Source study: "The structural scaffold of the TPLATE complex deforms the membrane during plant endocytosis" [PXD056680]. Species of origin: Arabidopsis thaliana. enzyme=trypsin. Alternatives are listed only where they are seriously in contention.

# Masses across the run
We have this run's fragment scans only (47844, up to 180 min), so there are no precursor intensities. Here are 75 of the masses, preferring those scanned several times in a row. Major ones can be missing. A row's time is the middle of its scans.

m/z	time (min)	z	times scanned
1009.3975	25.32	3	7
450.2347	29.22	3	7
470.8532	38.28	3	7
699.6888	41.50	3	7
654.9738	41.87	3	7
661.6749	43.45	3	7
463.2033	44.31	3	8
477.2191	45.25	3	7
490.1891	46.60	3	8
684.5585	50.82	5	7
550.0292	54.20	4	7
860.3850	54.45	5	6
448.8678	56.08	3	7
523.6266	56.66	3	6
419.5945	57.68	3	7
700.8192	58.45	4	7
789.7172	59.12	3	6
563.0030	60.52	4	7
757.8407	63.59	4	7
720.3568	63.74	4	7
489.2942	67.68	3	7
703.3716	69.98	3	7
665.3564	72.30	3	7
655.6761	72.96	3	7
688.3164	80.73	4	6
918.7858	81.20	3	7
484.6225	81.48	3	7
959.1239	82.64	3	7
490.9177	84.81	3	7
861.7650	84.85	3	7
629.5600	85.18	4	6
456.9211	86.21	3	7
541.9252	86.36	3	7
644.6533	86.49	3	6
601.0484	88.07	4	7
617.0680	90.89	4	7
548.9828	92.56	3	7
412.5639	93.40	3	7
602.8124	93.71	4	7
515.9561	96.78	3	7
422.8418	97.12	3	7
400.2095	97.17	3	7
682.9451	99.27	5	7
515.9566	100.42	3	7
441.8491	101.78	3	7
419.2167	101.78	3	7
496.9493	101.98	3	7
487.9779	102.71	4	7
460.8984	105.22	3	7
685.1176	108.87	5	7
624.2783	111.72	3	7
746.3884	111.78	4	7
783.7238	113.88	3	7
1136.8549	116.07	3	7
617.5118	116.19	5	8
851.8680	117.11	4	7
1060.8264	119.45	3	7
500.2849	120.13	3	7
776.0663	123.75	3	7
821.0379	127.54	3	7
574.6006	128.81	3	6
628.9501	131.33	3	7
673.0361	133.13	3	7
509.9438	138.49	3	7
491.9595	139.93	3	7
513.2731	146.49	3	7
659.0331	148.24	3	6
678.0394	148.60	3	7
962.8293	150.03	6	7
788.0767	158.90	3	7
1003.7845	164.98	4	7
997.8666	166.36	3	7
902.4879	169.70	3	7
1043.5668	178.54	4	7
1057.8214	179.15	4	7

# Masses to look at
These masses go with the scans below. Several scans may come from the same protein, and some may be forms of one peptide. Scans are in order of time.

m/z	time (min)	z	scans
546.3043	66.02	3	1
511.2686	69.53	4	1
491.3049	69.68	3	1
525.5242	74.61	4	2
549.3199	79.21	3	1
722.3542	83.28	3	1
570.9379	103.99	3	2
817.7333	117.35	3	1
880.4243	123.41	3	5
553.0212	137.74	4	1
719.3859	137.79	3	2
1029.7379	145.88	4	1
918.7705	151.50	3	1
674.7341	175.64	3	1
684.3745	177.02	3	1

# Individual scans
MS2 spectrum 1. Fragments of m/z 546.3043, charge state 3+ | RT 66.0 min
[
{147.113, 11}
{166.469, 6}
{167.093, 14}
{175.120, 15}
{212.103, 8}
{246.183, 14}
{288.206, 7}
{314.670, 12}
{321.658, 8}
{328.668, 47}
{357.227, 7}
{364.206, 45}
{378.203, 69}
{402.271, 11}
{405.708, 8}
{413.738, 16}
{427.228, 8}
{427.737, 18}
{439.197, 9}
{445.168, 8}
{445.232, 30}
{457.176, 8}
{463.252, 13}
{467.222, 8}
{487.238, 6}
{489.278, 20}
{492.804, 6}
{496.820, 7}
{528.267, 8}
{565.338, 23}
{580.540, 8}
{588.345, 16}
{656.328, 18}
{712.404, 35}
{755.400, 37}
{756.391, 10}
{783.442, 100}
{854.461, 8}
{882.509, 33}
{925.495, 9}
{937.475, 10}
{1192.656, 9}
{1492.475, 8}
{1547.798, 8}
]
Fragment matches: {"147.11": "y1", "246.18": "y2", "402.27": "y4", "565.34": "y5", "712.40": "y6", "783.44": "y7", "882.51": "y8", "1192.66": "y11", "445.23": "b3", "656.33": "b5", "328.67": "b5^2+", "755.40": "b6", "378.20": "b6^2+", "854.46": "b7", "427.74": "b7^2+", "925.50": "b8", "463.25": "b8^2+", "427.23": "b3-H2O", "528.27": "b9-NH3^2+", "212.10": "PN internal", "439.20": "AFYG internal"}
Proposed sequence: LH(cam)HPNVVAFYGVVK
Confidence in the match: outside chance
Runners-up: LHH(cam)PNVVAFYGVVK (outside chance); (cam)-LHHPNVVAFYGVVK (outside chance)
The fragments leave the site open.

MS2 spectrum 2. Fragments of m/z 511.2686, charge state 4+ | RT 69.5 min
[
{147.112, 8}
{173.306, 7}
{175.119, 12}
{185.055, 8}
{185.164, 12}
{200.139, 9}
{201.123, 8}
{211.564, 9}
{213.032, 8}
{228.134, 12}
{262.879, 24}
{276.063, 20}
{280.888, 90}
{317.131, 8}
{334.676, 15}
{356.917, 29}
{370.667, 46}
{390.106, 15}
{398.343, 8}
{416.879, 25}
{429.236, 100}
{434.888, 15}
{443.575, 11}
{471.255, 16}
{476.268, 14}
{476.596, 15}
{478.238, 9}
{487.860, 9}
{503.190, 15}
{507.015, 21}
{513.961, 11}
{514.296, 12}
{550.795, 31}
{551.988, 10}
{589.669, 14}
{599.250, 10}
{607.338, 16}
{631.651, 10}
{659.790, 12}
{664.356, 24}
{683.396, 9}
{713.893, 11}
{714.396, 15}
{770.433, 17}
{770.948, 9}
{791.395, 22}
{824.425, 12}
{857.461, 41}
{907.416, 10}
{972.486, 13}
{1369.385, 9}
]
Fragment matches: {"147.11": "y1", "857.46": "y7", "429.24": "y7^2+", "972.49": "y8", "550.80": "y9^2+", "607.34": "y10^2+", "664.36": "y11^2+", "713.89": "y12^2+", "476.27": "y12^3+", "770.43": "y13^2+", "513.96": "y13^3+", "589.67": "y15^3+", "276.06": "b2", "390.11": "b3", "503.19": "b4", "478.24": "y8-NH3^2+", "599.25": "b5-NH3", "507.02": "p-NH3^4+", "200.14": "NL-CO internal", "228.13": "NL internal", "471.26": "NLKD internal", "514.30": "y13^3+ iso1", "714.40": "y12^2+ iso1"}
Proposed sequence: C(cam)DNLLVNLKDPSRPIC(cam)K
Confidence in the match: secure

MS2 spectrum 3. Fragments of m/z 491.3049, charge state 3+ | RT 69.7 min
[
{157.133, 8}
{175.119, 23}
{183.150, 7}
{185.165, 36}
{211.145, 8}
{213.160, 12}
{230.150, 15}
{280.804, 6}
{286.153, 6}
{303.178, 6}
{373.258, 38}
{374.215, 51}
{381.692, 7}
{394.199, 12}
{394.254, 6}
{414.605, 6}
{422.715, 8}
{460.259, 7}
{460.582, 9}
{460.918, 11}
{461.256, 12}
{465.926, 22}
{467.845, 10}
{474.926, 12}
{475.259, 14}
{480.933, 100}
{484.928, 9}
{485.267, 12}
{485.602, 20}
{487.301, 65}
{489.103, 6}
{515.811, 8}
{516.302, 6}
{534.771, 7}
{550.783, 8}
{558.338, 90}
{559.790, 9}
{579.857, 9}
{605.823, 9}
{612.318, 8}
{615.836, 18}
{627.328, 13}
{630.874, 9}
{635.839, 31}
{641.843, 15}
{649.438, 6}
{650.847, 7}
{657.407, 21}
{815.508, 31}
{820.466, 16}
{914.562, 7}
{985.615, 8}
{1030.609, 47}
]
Fragment matches: {"175.12": "y1", "303.18": "y2", "374.22": "y3", "487.30": "y4", "558.34": "y5", "657.41": "y6", "820.47": "y7", "1030.61": "y9", "515.81": "y9^2+", "579.86": "y10^2+", "213.16": "b2", "815.51": "b7", "914.56": "b8", "985.62": "b9", "286.15": "y2-NH3", "185.17": "a2", "183.15": "PL-CO internal", "211.15": "PL internal", "230.15": "TK internal"}
Proposed sequence: IVTKPLYVALAQR
Confidence in the match: secure

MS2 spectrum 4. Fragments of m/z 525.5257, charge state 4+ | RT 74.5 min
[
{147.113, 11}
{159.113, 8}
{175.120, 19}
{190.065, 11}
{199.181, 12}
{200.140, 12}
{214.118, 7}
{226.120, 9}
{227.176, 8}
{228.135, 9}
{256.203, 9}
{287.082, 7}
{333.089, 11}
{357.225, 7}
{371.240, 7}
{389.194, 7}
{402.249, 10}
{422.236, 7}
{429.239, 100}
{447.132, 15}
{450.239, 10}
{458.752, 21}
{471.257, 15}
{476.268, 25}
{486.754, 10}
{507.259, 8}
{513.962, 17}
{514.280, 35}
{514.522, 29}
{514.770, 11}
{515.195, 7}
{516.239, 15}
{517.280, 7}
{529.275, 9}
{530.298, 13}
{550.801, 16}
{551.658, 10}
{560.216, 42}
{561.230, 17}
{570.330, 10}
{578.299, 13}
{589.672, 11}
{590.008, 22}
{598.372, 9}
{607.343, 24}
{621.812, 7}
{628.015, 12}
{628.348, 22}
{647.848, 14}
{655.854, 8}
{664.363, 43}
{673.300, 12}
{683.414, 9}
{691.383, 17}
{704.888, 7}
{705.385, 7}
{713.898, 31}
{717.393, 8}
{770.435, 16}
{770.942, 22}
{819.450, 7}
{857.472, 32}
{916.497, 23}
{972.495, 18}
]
Compared with scan 2, this peptide measures about 57.03 Da heavier. Recurring here: that scan's y9^2+, y10^2+, y11^2+, y12^2+, y12^3+, y13^2+, y13^3+ and y15^3+. Shifted by that mass: that scan's b2 to 333.09, b3 to 447.13, b4 to 560.22.
Fragment matches: {"147.11": "y1", "517.28": "y4", "857.47": "y7", "429.24": "y7^2+", "972.50": "y8", "486.75": "y8^2+", "550.80": "y9^2+", "607.34": "y10^2+", "664.36": "y11^2+", "713.90": "y12^2+", "476.27": "y12^3+", "770.44": "y13^2+", "513.96": "y13^3+", "551.66": "y14^3+", "589.67": "y15^3+", "628.02": "y16^3+", "333.09": "b2", "447.13": "b3", "560.22": "b4", "673.30": "b5", "621.81": "b10^2+", "655.85": "y11-NH3^2+", "704.89": "y12-H2O^2+", "705.39": "y12-NH3^2+", "190.07": "a1", "199.18": "LL-CO internal", "200.14": "NL-CO internal", "214.12": "VN internal", "227.18": "LL internal", "228.14": "NL internal", "471.26": "NLKD internal", "590.01": "y15^3+ iso1", "628.35": "y16^3+ iso1", "770.94": "y13^2+ iso1"}
Proposed sequence: (cam)-C(cam)DNLLVNLKDPSRPIC(cam)K
Confidence in the match: favoured
Runners-up: C(cam)D(cam)NLLVNLKDPSRPIC(cam)K (outside chance)
The fragments leave the site open.

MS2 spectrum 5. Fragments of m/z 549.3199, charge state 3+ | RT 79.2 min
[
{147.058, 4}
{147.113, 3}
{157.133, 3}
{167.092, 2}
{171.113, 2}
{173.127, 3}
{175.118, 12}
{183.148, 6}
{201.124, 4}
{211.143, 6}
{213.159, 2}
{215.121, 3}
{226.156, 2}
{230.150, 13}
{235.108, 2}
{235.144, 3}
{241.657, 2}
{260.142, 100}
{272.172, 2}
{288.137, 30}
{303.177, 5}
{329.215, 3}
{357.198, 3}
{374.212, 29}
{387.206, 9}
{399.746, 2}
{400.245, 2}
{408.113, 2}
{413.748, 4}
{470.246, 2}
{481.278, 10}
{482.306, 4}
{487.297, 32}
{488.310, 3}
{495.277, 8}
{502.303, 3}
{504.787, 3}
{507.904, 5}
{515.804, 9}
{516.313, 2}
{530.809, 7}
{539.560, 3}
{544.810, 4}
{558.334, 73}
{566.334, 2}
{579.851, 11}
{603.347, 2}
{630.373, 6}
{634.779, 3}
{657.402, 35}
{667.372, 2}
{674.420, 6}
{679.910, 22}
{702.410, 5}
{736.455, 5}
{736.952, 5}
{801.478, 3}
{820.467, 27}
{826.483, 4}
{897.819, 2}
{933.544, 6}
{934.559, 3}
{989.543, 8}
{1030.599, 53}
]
Against scan 3, the neutral mass is about 174.04 Da heavier. The peaks in common include scan 3's y3, y4, y5, y6, y7, y9, y9^2+ and y10^2+. Shifted by that mass: scan 3's b2 to 387.21 (b3 here), b7 to 989.54 (b8 here).
Fragment matches: {"175.12": "y1", "303.18": "y2", "374.21": "y3", "487.30": "y4", "558.33": "y5", "657.40": "y6", "820.47": "y7", "933.54": "y8", "1030.60": "y9", "515.80": "y9^2+", "579.85": "y10^2+", "630.37": "y11^2+", "679.91": "y12^2+", "736.46": "y13^2+", "288.14": "b2", "387.21": "b3", "826.48": "b7", "413.75": "b7^2+", "989.54": "b8", "495.28": "b8^2+", "544.81": "b9^2+", "470.25": "b4-H2O", "147.06": "a1", "260.14": "a2", "171.11": "VA internal", "173.13": "VT-CO internal", "183.15": "PL-CO internal", "201.12": "VT internal", "211.14": "PL internal", "213.16": "IV internal", "226.16": "KP internal", "230.15": "TK internal", "329.22": "VTK internal", "502.30": "KPLY internal", "736.95": "y13^2+ iso1"}
Proposed sequence: (carb)-MIVTKPLYVALAQR
Confidence in the match: favoured

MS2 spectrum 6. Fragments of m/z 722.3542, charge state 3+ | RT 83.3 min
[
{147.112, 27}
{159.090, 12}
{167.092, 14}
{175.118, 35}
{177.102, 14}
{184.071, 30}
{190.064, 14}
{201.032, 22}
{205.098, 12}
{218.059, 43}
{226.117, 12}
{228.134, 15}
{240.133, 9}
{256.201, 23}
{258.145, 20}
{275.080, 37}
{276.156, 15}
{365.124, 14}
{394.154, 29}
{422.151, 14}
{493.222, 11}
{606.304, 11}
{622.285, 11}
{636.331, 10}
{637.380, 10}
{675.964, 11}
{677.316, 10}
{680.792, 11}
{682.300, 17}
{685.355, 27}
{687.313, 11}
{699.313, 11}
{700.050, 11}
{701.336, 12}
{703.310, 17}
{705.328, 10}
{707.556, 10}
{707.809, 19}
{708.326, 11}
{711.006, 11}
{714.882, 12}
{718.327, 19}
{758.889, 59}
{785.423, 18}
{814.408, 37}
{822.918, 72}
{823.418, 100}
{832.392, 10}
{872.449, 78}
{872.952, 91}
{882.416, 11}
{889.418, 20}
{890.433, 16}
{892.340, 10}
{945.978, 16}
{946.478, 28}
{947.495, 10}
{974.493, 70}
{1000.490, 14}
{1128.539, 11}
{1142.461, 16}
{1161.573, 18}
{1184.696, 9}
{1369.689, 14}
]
Fragment matches: {"147.11": "y1", "276.16": "y2", "1000.49": "y9", "1369.69": "y12", "685.36": "y12^2+", "758.89": "y13^2+", "822.92": "y14^2+", "872.45": "y15^2+", "945.98": "y16^2+", "974.49": "y17^2+", "218.06": "b2", "275.08": "b3", "422.15": "b4", "258.15": "y2-H2O", "701.34": "y6-NH3", "814.41": "y14-NH3^2+", "190.06": "a2", "394.15": "a4", "365.12": "C(cam)GF internal", "823.42": "y14^2+ iso1", "872.95": "y15^2+ iso1", "946.48": "y16^2+ iso1"}
Proposed sequence: GC(cam)GFVQFVNRPNAEEALEK
Confidence in the match: secure

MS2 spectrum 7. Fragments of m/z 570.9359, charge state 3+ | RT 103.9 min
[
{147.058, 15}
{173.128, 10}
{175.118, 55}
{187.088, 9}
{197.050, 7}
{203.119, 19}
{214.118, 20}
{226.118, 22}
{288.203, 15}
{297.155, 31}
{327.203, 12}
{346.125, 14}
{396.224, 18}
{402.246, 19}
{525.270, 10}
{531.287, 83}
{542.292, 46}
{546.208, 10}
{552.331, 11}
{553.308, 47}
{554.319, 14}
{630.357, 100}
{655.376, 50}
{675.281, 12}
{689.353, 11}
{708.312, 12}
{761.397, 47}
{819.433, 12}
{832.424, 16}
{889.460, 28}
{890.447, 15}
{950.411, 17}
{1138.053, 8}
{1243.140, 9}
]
Fragment matches: {"175.12": "y1", "288.20": "y2", "402.25": "y3", "531.29": "y4", "630.36": "y5", "761.40": "y6", "889.46": "y8", "675.28": "b6", "950.41": "b9", "173.13": "a2", "346.13": "ESE internal"}
Proposed sequence: VTESEEFGAMVENLR
Confidence in the match: secure

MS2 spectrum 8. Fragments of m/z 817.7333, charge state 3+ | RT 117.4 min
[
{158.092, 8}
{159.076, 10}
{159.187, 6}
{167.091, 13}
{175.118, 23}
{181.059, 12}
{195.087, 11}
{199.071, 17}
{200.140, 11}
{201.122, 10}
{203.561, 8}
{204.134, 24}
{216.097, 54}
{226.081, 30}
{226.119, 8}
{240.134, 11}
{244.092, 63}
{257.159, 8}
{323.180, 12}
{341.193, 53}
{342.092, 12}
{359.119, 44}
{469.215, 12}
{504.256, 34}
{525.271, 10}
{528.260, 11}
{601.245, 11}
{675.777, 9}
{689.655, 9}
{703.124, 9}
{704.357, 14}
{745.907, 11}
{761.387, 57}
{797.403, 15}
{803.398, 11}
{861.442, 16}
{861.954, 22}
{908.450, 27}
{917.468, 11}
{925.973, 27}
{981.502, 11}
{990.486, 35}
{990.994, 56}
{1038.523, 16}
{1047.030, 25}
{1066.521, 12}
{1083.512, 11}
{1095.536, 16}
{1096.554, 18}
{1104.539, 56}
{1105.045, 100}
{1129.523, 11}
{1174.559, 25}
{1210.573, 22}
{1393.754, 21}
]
Fragment matches: {"204.13": "y2", "341.19": "y3", "504.26": "y4", "704.36": "y6", "761.39": "y7", "908.45": "y8", "1066.52": "y10", "1210.57": "y12", "861.44": "y16^2+", "925.97": "y17^2+", "990.49": "y18^2+", "1047.03": "y19^2+", "1104.54": "y20^2+", "244.09": "b2", "359.12": "b3", "601.25": "b5", "323.18": "y3-H2O", "917.47": "y17-NH3^2+", "981.50": "y18-H2O^2+", "1038.52": "y19-NH3^2+", "1095.54": "y20-H2O^2+", "226.08": "b2-H2O", "342.09": "b3-NH3", "216.10": "a2", "159.08": "GT internal", "167.09": "HG-CO internal", "195.09": "HG internal", "201.12": "TV internal", "990.99": "y18^2+ iso1", "1105.05": "y20^2+ iso1"}
Proposed sequence: NEDLEELRELGSGTFGTVYHGK
Confidence in the match: secure

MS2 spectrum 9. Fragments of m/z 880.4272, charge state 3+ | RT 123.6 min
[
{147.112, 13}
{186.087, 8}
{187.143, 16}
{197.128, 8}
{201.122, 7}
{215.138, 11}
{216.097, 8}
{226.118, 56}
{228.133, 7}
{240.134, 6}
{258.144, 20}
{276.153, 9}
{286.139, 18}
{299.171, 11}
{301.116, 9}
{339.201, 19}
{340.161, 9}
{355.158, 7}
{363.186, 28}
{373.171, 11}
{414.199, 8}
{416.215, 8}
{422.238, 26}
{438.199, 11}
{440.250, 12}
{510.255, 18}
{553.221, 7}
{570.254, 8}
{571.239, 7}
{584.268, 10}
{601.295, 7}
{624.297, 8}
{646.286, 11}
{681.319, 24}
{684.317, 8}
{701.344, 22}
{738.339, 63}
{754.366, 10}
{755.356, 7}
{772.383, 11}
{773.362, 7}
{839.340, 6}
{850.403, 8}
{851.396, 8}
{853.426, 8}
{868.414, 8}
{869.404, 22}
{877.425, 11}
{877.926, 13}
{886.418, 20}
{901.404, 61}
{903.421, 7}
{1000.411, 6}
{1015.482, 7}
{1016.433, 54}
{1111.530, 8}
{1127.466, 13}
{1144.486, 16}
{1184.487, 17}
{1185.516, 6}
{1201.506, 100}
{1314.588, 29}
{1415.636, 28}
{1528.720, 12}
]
Fragment matches: {"147.11": "y1", "276.15": "y2", "363.19": "y3", "510.26": "y4", "624.30": "y5", "681.32": "y6", "738.34": "y7", "901.40": "y8", "1016.43": "y9", "1144.49": "y10", "1201.51": "y11", "1314.59": "y12", "1415.64": "y13", "1528.72": "y14", "877.43": "y16^2+", "286.14": "b3", "373.17": "b4", "701.34": "b7", "772.38": "b8", "886.42": "b9", "1111.53": "b11", "1127.47": "y10-NH3", "1184.49": "y11-NH3", "355.16": "b4-H2O", "570.25": "b6-H2O", "571.24": "b6-NH3", "684.32": "b7-NH3", "754.37": "b8-H2O", "755.36": "b8-NH3", "868.41": "b9-H2O", "869.40": "b9-NH3", "258.14": "a3", "186.09": "AN internal", "187.14": "LT-CO internal", "197.13": "LT-H2O internal", "201.12": "IS internal", "215.14": "LT internal", "216.10": "TN internal", "226.12": "PQ internal", "228.13": "NL internal", "299.17": "NLA internal", "301.12": "GQD internal", "339.20": "PQL internal", "340.16": "NPQ internal", "414.20": "LGQD internal", "416.22": "ISTN internal", "440.25": "PQLT internal", "877.93": "y16^2+ iso1"}
Proposed sequence: DGISTNLANPQLTLGQDYGGNFSEK
Confidence in the match: secure

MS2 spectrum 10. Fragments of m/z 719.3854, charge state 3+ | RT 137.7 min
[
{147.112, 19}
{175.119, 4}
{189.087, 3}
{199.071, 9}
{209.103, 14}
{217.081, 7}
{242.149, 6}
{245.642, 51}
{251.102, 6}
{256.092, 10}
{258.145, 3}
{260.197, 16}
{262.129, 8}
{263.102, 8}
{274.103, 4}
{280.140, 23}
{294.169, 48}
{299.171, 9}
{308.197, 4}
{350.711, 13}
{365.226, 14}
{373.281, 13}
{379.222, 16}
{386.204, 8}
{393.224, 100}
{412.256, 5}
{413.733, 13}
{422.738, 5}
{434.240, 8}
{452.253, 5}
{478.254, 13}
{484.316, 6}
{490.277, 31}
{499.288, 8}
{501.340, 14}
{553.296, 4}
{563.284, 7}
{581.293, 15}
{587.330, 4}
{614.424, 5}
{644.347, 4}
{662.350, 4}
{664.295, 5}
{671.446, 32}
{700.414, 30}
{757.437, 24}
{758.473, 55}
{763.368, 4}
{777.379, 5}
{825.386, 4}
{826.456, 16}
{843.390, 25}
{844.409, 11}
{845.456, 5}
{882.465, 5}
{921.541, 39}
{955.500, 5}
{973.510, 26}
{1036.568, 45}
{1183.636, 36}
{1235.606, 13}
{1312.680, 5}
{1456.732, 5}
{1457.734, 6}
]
Fragment matches: {"147.11": "y1", "260.20": "y2", "373.28": "y3", "501.34": "y4", "614.42": "y5", "671.45": "y6", "758.47": "y7", "921.54": "y8", "1036.57": "y9", "1183.64": "y10", "1312.68": "y11", "1456.73": "y13", "882.47": "y16^2+", "209.10": "b2", "280.14": "b3", "393.22": "b4", "490.28": "b5", "245.64": "b5^2+", "587.33": "b6", "294.17": "b6^2+", "700.41": "b7", "350.71": "b7^2+", "757.44": "b8", "379.22": "b8^2+", "422.74": "b9^2+", "973.51": "b10", "1235.61": "b12", "484.32": "y4-NH3", "262.13": "b3-H2O", "826.46": "b9-H2O", "413.73": "b9-H2O^2+", "955.50": "b10-H2O", "478.25": "b10-H2O^2+", "189.09": "SE-CO internal", "199.07": "SE-H2O internal", "217.08": "SE internal", "242.15": "LQ internal", "251.10": "YS internal", "256.09": "GSE-H2O internal", "258.15": "LGS internal", "263.10": "FD internal", "274.10": "GSE internal", "299.17": "GLQ internal", "308.20": "LPP internal", "386.20": "SGLQ internal", "412.26": "GLQI internal", "452.25": "PPLGS internal", "581.29": "PPLGSE internal", "1457.73": "y13 iso1"}
Proposed sequence: HAALPPLGSEFDYSGLQIIK
Confidence in the match: secure

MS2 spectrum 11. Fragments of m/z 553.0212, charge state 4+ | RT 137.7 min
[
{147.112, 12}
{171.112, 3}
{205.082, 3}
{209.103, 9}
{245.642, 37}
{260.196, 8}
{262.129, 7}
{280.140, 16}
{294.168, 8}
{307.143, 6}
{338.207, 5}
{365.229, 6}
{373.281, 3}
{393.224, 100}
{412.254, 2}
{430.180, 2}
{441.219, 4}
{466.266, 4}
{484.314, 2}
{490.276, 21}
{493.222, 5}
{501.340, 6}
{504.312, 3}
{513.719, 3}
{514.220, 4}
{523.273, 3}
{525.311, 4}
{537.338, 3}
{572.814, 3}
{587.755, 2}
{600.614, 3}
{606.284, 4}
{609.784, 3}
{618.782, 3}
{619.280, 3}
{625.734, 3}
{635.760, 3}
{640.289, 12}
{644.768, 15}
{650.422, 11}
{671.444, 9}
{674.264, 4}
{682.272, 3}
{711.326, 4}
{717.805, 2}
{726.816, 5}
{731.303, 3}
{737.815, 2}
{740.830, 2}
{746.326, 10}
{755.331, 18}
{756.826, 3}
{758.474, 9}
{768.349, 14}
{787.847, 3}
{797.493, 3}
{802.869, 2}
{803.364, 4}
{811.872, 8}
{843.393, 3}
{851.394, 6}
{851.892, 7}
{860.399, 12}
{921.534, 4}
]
Against scan 10, the neutral mass is about 52.92 Da heavier. The peaks in common include scan 10's b6^2+, y1, y2, y3, y4, y6, y7 and y8.
Fragment matches: {"147.11": "y1", "260.20": "y2", "373.28": "y3", "501.34": "y4", "671.44": "y6", "758.47": "y7", "921.53": "y8", "618.78": "y10^2+", "726.82": "y12^2+", "755.33": "y13^2+", "811.87": "y14^2+", "860.40": "y15^2+", "209.10": "b2", "280.14": "b3", "393.22": "b4", "490.28": "b5", "245.64": "b5^2+", "294.17": "b6^2+", "644.77": "b12^2+", "484.31": "y4-NH3", "717.81": "y12-H2O^2+", "746.33": "y13-H2O^2+", "802.87": "y14-H2O^2+", "803.36": "y14-NH3^2+", "851.39": "y15-H2O^2+", "851.89": "y15-NH3^2+", "262.13": "b3-H2O", "635.76": "b12-H2O^2+", "365.23": "a4", "171.11": "LG internal", "412.25": "GLQI internal", "619.28": "y10^2+ iso1"}
Proposed sequence: HAALPPLGSEFDYSGLQIIK plus an iron(III) ion in place of three protons (+52.911 Da), site not determined
Confidence in the match: probable

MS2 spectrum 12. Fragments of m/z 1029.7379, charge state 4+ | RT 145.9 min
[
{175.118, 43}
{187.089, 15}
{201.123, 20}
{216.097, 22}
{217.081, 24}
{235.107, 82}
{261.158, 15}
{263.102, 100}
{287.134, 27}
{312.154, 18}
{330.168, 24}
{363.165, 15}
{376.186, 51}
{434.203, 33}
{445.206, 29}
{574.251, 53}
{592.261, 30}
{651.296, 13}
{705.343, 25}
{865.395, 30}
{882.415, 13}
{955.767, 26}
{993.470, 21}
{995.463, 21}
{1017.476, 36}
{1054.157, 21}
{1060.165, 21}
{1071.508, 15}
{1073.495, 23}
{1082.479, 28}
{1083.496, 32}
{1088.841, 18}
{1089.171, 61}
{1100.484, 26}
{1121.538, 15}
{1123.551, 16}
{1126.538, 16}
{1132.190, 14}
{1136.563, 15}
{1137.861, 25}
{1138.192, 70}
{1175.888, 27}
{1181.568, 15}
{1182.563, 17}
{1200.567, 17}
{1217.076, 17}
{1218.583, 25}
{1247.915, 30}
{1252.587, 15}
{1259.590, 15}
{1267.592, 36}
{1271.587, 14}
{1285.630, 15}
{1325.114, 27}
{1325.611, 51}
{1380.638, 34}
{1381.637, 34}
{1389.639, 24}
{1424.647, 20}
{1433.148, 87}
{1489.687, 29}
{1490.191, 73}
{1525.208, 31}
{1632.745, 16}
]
Fragment matches: no assignments
Proposed sequence: unassigned

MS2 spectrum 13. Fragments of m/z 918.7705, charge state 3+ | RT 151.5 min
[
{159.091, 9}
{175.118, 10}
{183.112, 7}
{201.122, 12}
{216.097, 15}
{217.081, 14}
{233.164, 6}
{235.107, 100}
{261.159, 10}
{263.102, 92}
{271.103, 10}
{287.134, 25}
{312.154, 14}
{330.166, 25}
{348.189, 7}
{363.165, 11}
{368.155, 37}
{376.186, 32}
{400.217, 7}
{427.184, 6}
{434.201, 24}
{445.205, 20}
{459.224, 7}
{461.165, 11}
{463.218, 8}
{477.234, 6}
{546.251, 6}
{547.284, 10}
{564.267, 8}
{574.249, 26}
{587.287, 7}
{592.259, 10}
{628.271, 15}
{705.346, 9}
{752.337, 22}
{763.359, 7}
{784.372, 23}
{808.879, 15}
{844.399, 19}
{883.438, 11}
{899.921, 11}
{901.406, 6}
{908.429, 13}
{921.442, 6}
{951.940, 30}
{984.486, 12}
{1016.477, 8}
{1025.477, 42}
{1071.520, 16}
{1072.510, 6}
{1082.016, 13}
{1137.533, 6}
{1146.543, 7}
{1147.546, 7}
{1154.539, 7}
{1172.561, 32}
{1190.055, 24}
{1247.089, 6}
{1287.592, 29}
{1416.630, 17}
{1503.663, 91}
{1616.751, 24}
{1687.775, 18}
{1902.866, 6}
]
Fragment matches: {"271.10": "y2", "368.16": "y3", "628.27": "y5", "784.37": "y6", "883.44": "y7", "984.49": "y8", "1071.52": "y9", "1172.56": "y10", "1287.59": "y11", "1416.63": "y12", "1503.66": "y13", "752.34": "y13^2+", "1616.75": "y14", "808.88": "y14^2+", "1687.78": "y15", "844.40": "y15^2+", "908.43": "y16^2+", "1902.87": "y17", "951.94": "y17^2+", "1025.48": "y18^2+", "1082.02": "y19^2+", "1146.54": "y20^2+", "1190.06": "y21^2+", "263.10": "b2", "376.19": "b3", "463.22": "b4", "592.26": "b5", "705.35": "b6", "899.92": "y16-NH3^2+", "1016.48": "y18-H2O^2+", "1137.53": "y20-H2O^2+", "445.21": "b4-H2O", "574.25": "b5-H2O", "235.11": "a2", "348.19": "a3", "564.27": "a5", "183.11": "LS-H2O internal", "201.12": "LS internal", "216.10": "SQ internal", "217.08": "SE internal", "233.16": "FL-CO internal", "261.16": "FL internal", "287.13": "SQA internal", "312.15": "LSE-H2O internal", "330.17": "LSE internal", "363.17": "FSQ internal", "400.22": "SQAI internal", "434.20": "FSQA internal", "477.23": "FLSE internal"}
Proposed sequence: DFLSEIFSQAISEDTSTVRPYPHD
Confidence in the match: secure

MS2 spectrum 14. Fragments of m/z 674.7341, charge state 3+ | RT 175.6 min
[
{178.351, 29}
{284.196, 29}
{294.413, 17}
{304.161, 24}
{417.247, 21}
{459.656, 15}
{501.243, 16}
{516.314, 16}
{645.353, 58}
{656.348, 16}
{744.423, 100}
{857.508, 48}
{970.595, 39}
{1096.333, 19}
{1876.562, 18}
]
Fragment matches: {"304.16": "y2", "417.25": "y3", "516.31": "y4", "645.35": "y5", "744.42": "y6", "857.51": "y7", "970.60": "y8", "284.20": "b3"}
Proposed sequence: GLLLEEGIVQLLVEVLER
Confidence in the match: probable

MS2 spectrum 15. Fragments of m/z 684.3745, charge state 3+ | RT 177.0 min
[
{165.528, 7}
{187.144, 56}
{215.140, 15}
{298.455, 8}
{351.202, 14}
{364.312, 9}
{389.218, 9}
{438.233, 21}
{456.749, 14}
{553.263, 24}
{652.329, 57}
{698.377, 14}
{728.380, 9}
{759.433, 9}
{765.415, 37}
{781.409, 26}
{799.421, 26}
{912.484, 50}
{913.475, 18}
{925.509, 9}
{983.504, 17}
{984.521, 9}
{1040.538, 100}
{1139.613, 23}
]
Fragment matches: {"351.20": "y3", "438.23": "y4", "553.26": "y5", "652.33": "y6", "765.42": "y7", "912.48": "y8", "456.75": "y8^2+", "983.50": "y9", "1040.54": "y10", "215.14": "b2", "728.38": "b7", "799.42": "b8", "1139.61": "b12", "781.41": "b8-H2O", "187.14": "a2", "389.22": "GAFL internal"}
Proposed sequence: TIADVVEALVGAFLVDSGFK
Confidence in the match: secure

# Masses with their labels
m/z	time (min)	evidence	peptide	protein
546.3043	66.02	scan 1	LH(cam)HPNVVAFYGVVK (only a guess)	RAF20, if the peptide is right
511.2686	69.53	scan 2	C(cam)DNLLVNLKDPSRPIC(cam)K	RAF20
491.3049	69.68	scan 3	IVTKPLYVALAQR	PAB8
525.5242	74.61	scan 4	(cam)-C(cam)DNLLVNLKDPSRPIC(cam)K (site uncertain)	RAF20
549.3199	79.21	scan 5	(carb)-MIVTKPLYVALAQR (uncertain)	PAB8, if the peptide is right
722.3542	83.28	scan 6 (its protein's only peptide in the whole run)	GC(cam)GFVQFVNRPNAEEALEK	RBP47C' (or a close relative) (rests on one peptide)
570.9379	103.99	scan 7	VTESEEFGAMVENLR	RAF20
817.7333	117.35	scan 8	NEDLEELRELGSGTFGTVYHGK	RAF20
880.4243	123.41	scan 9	DGISTNLANPQLTLGQDYGGNFSEK	RAF20
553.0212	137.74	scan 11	HAALPPLGSEFDYSGLQIIK plus an iron(III) ion in place of three protons (+52.911 Da), site not determined	RAF20
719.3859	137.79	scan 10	HAALPPLGSEFDYSGLQIIK	RAF20
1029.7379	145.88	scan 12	no label	-
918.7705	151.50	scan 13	DFLSEIFSQAISEDTSTVRPYPHD	RAF20
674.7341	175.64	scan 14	GLLLEEGIVQLLVEVLER	VIR
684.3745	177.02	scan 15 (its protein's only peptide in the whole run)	TIADVVEALVGAFLVDSGFK	DCL4 (rests on one peptide)

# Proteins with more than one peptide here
- Scans 2, 4, 7, 8, 9, 10, 11 and 13: 6 peptides of RAF-like serine/threonine-protein kinase 20 (RAF20, Q9SAJ2). These scans cover residues 783-806, 869-893, 912-926, 941-982 and 1096-1112 of its 1248 residues. Scan 1 may belong here too.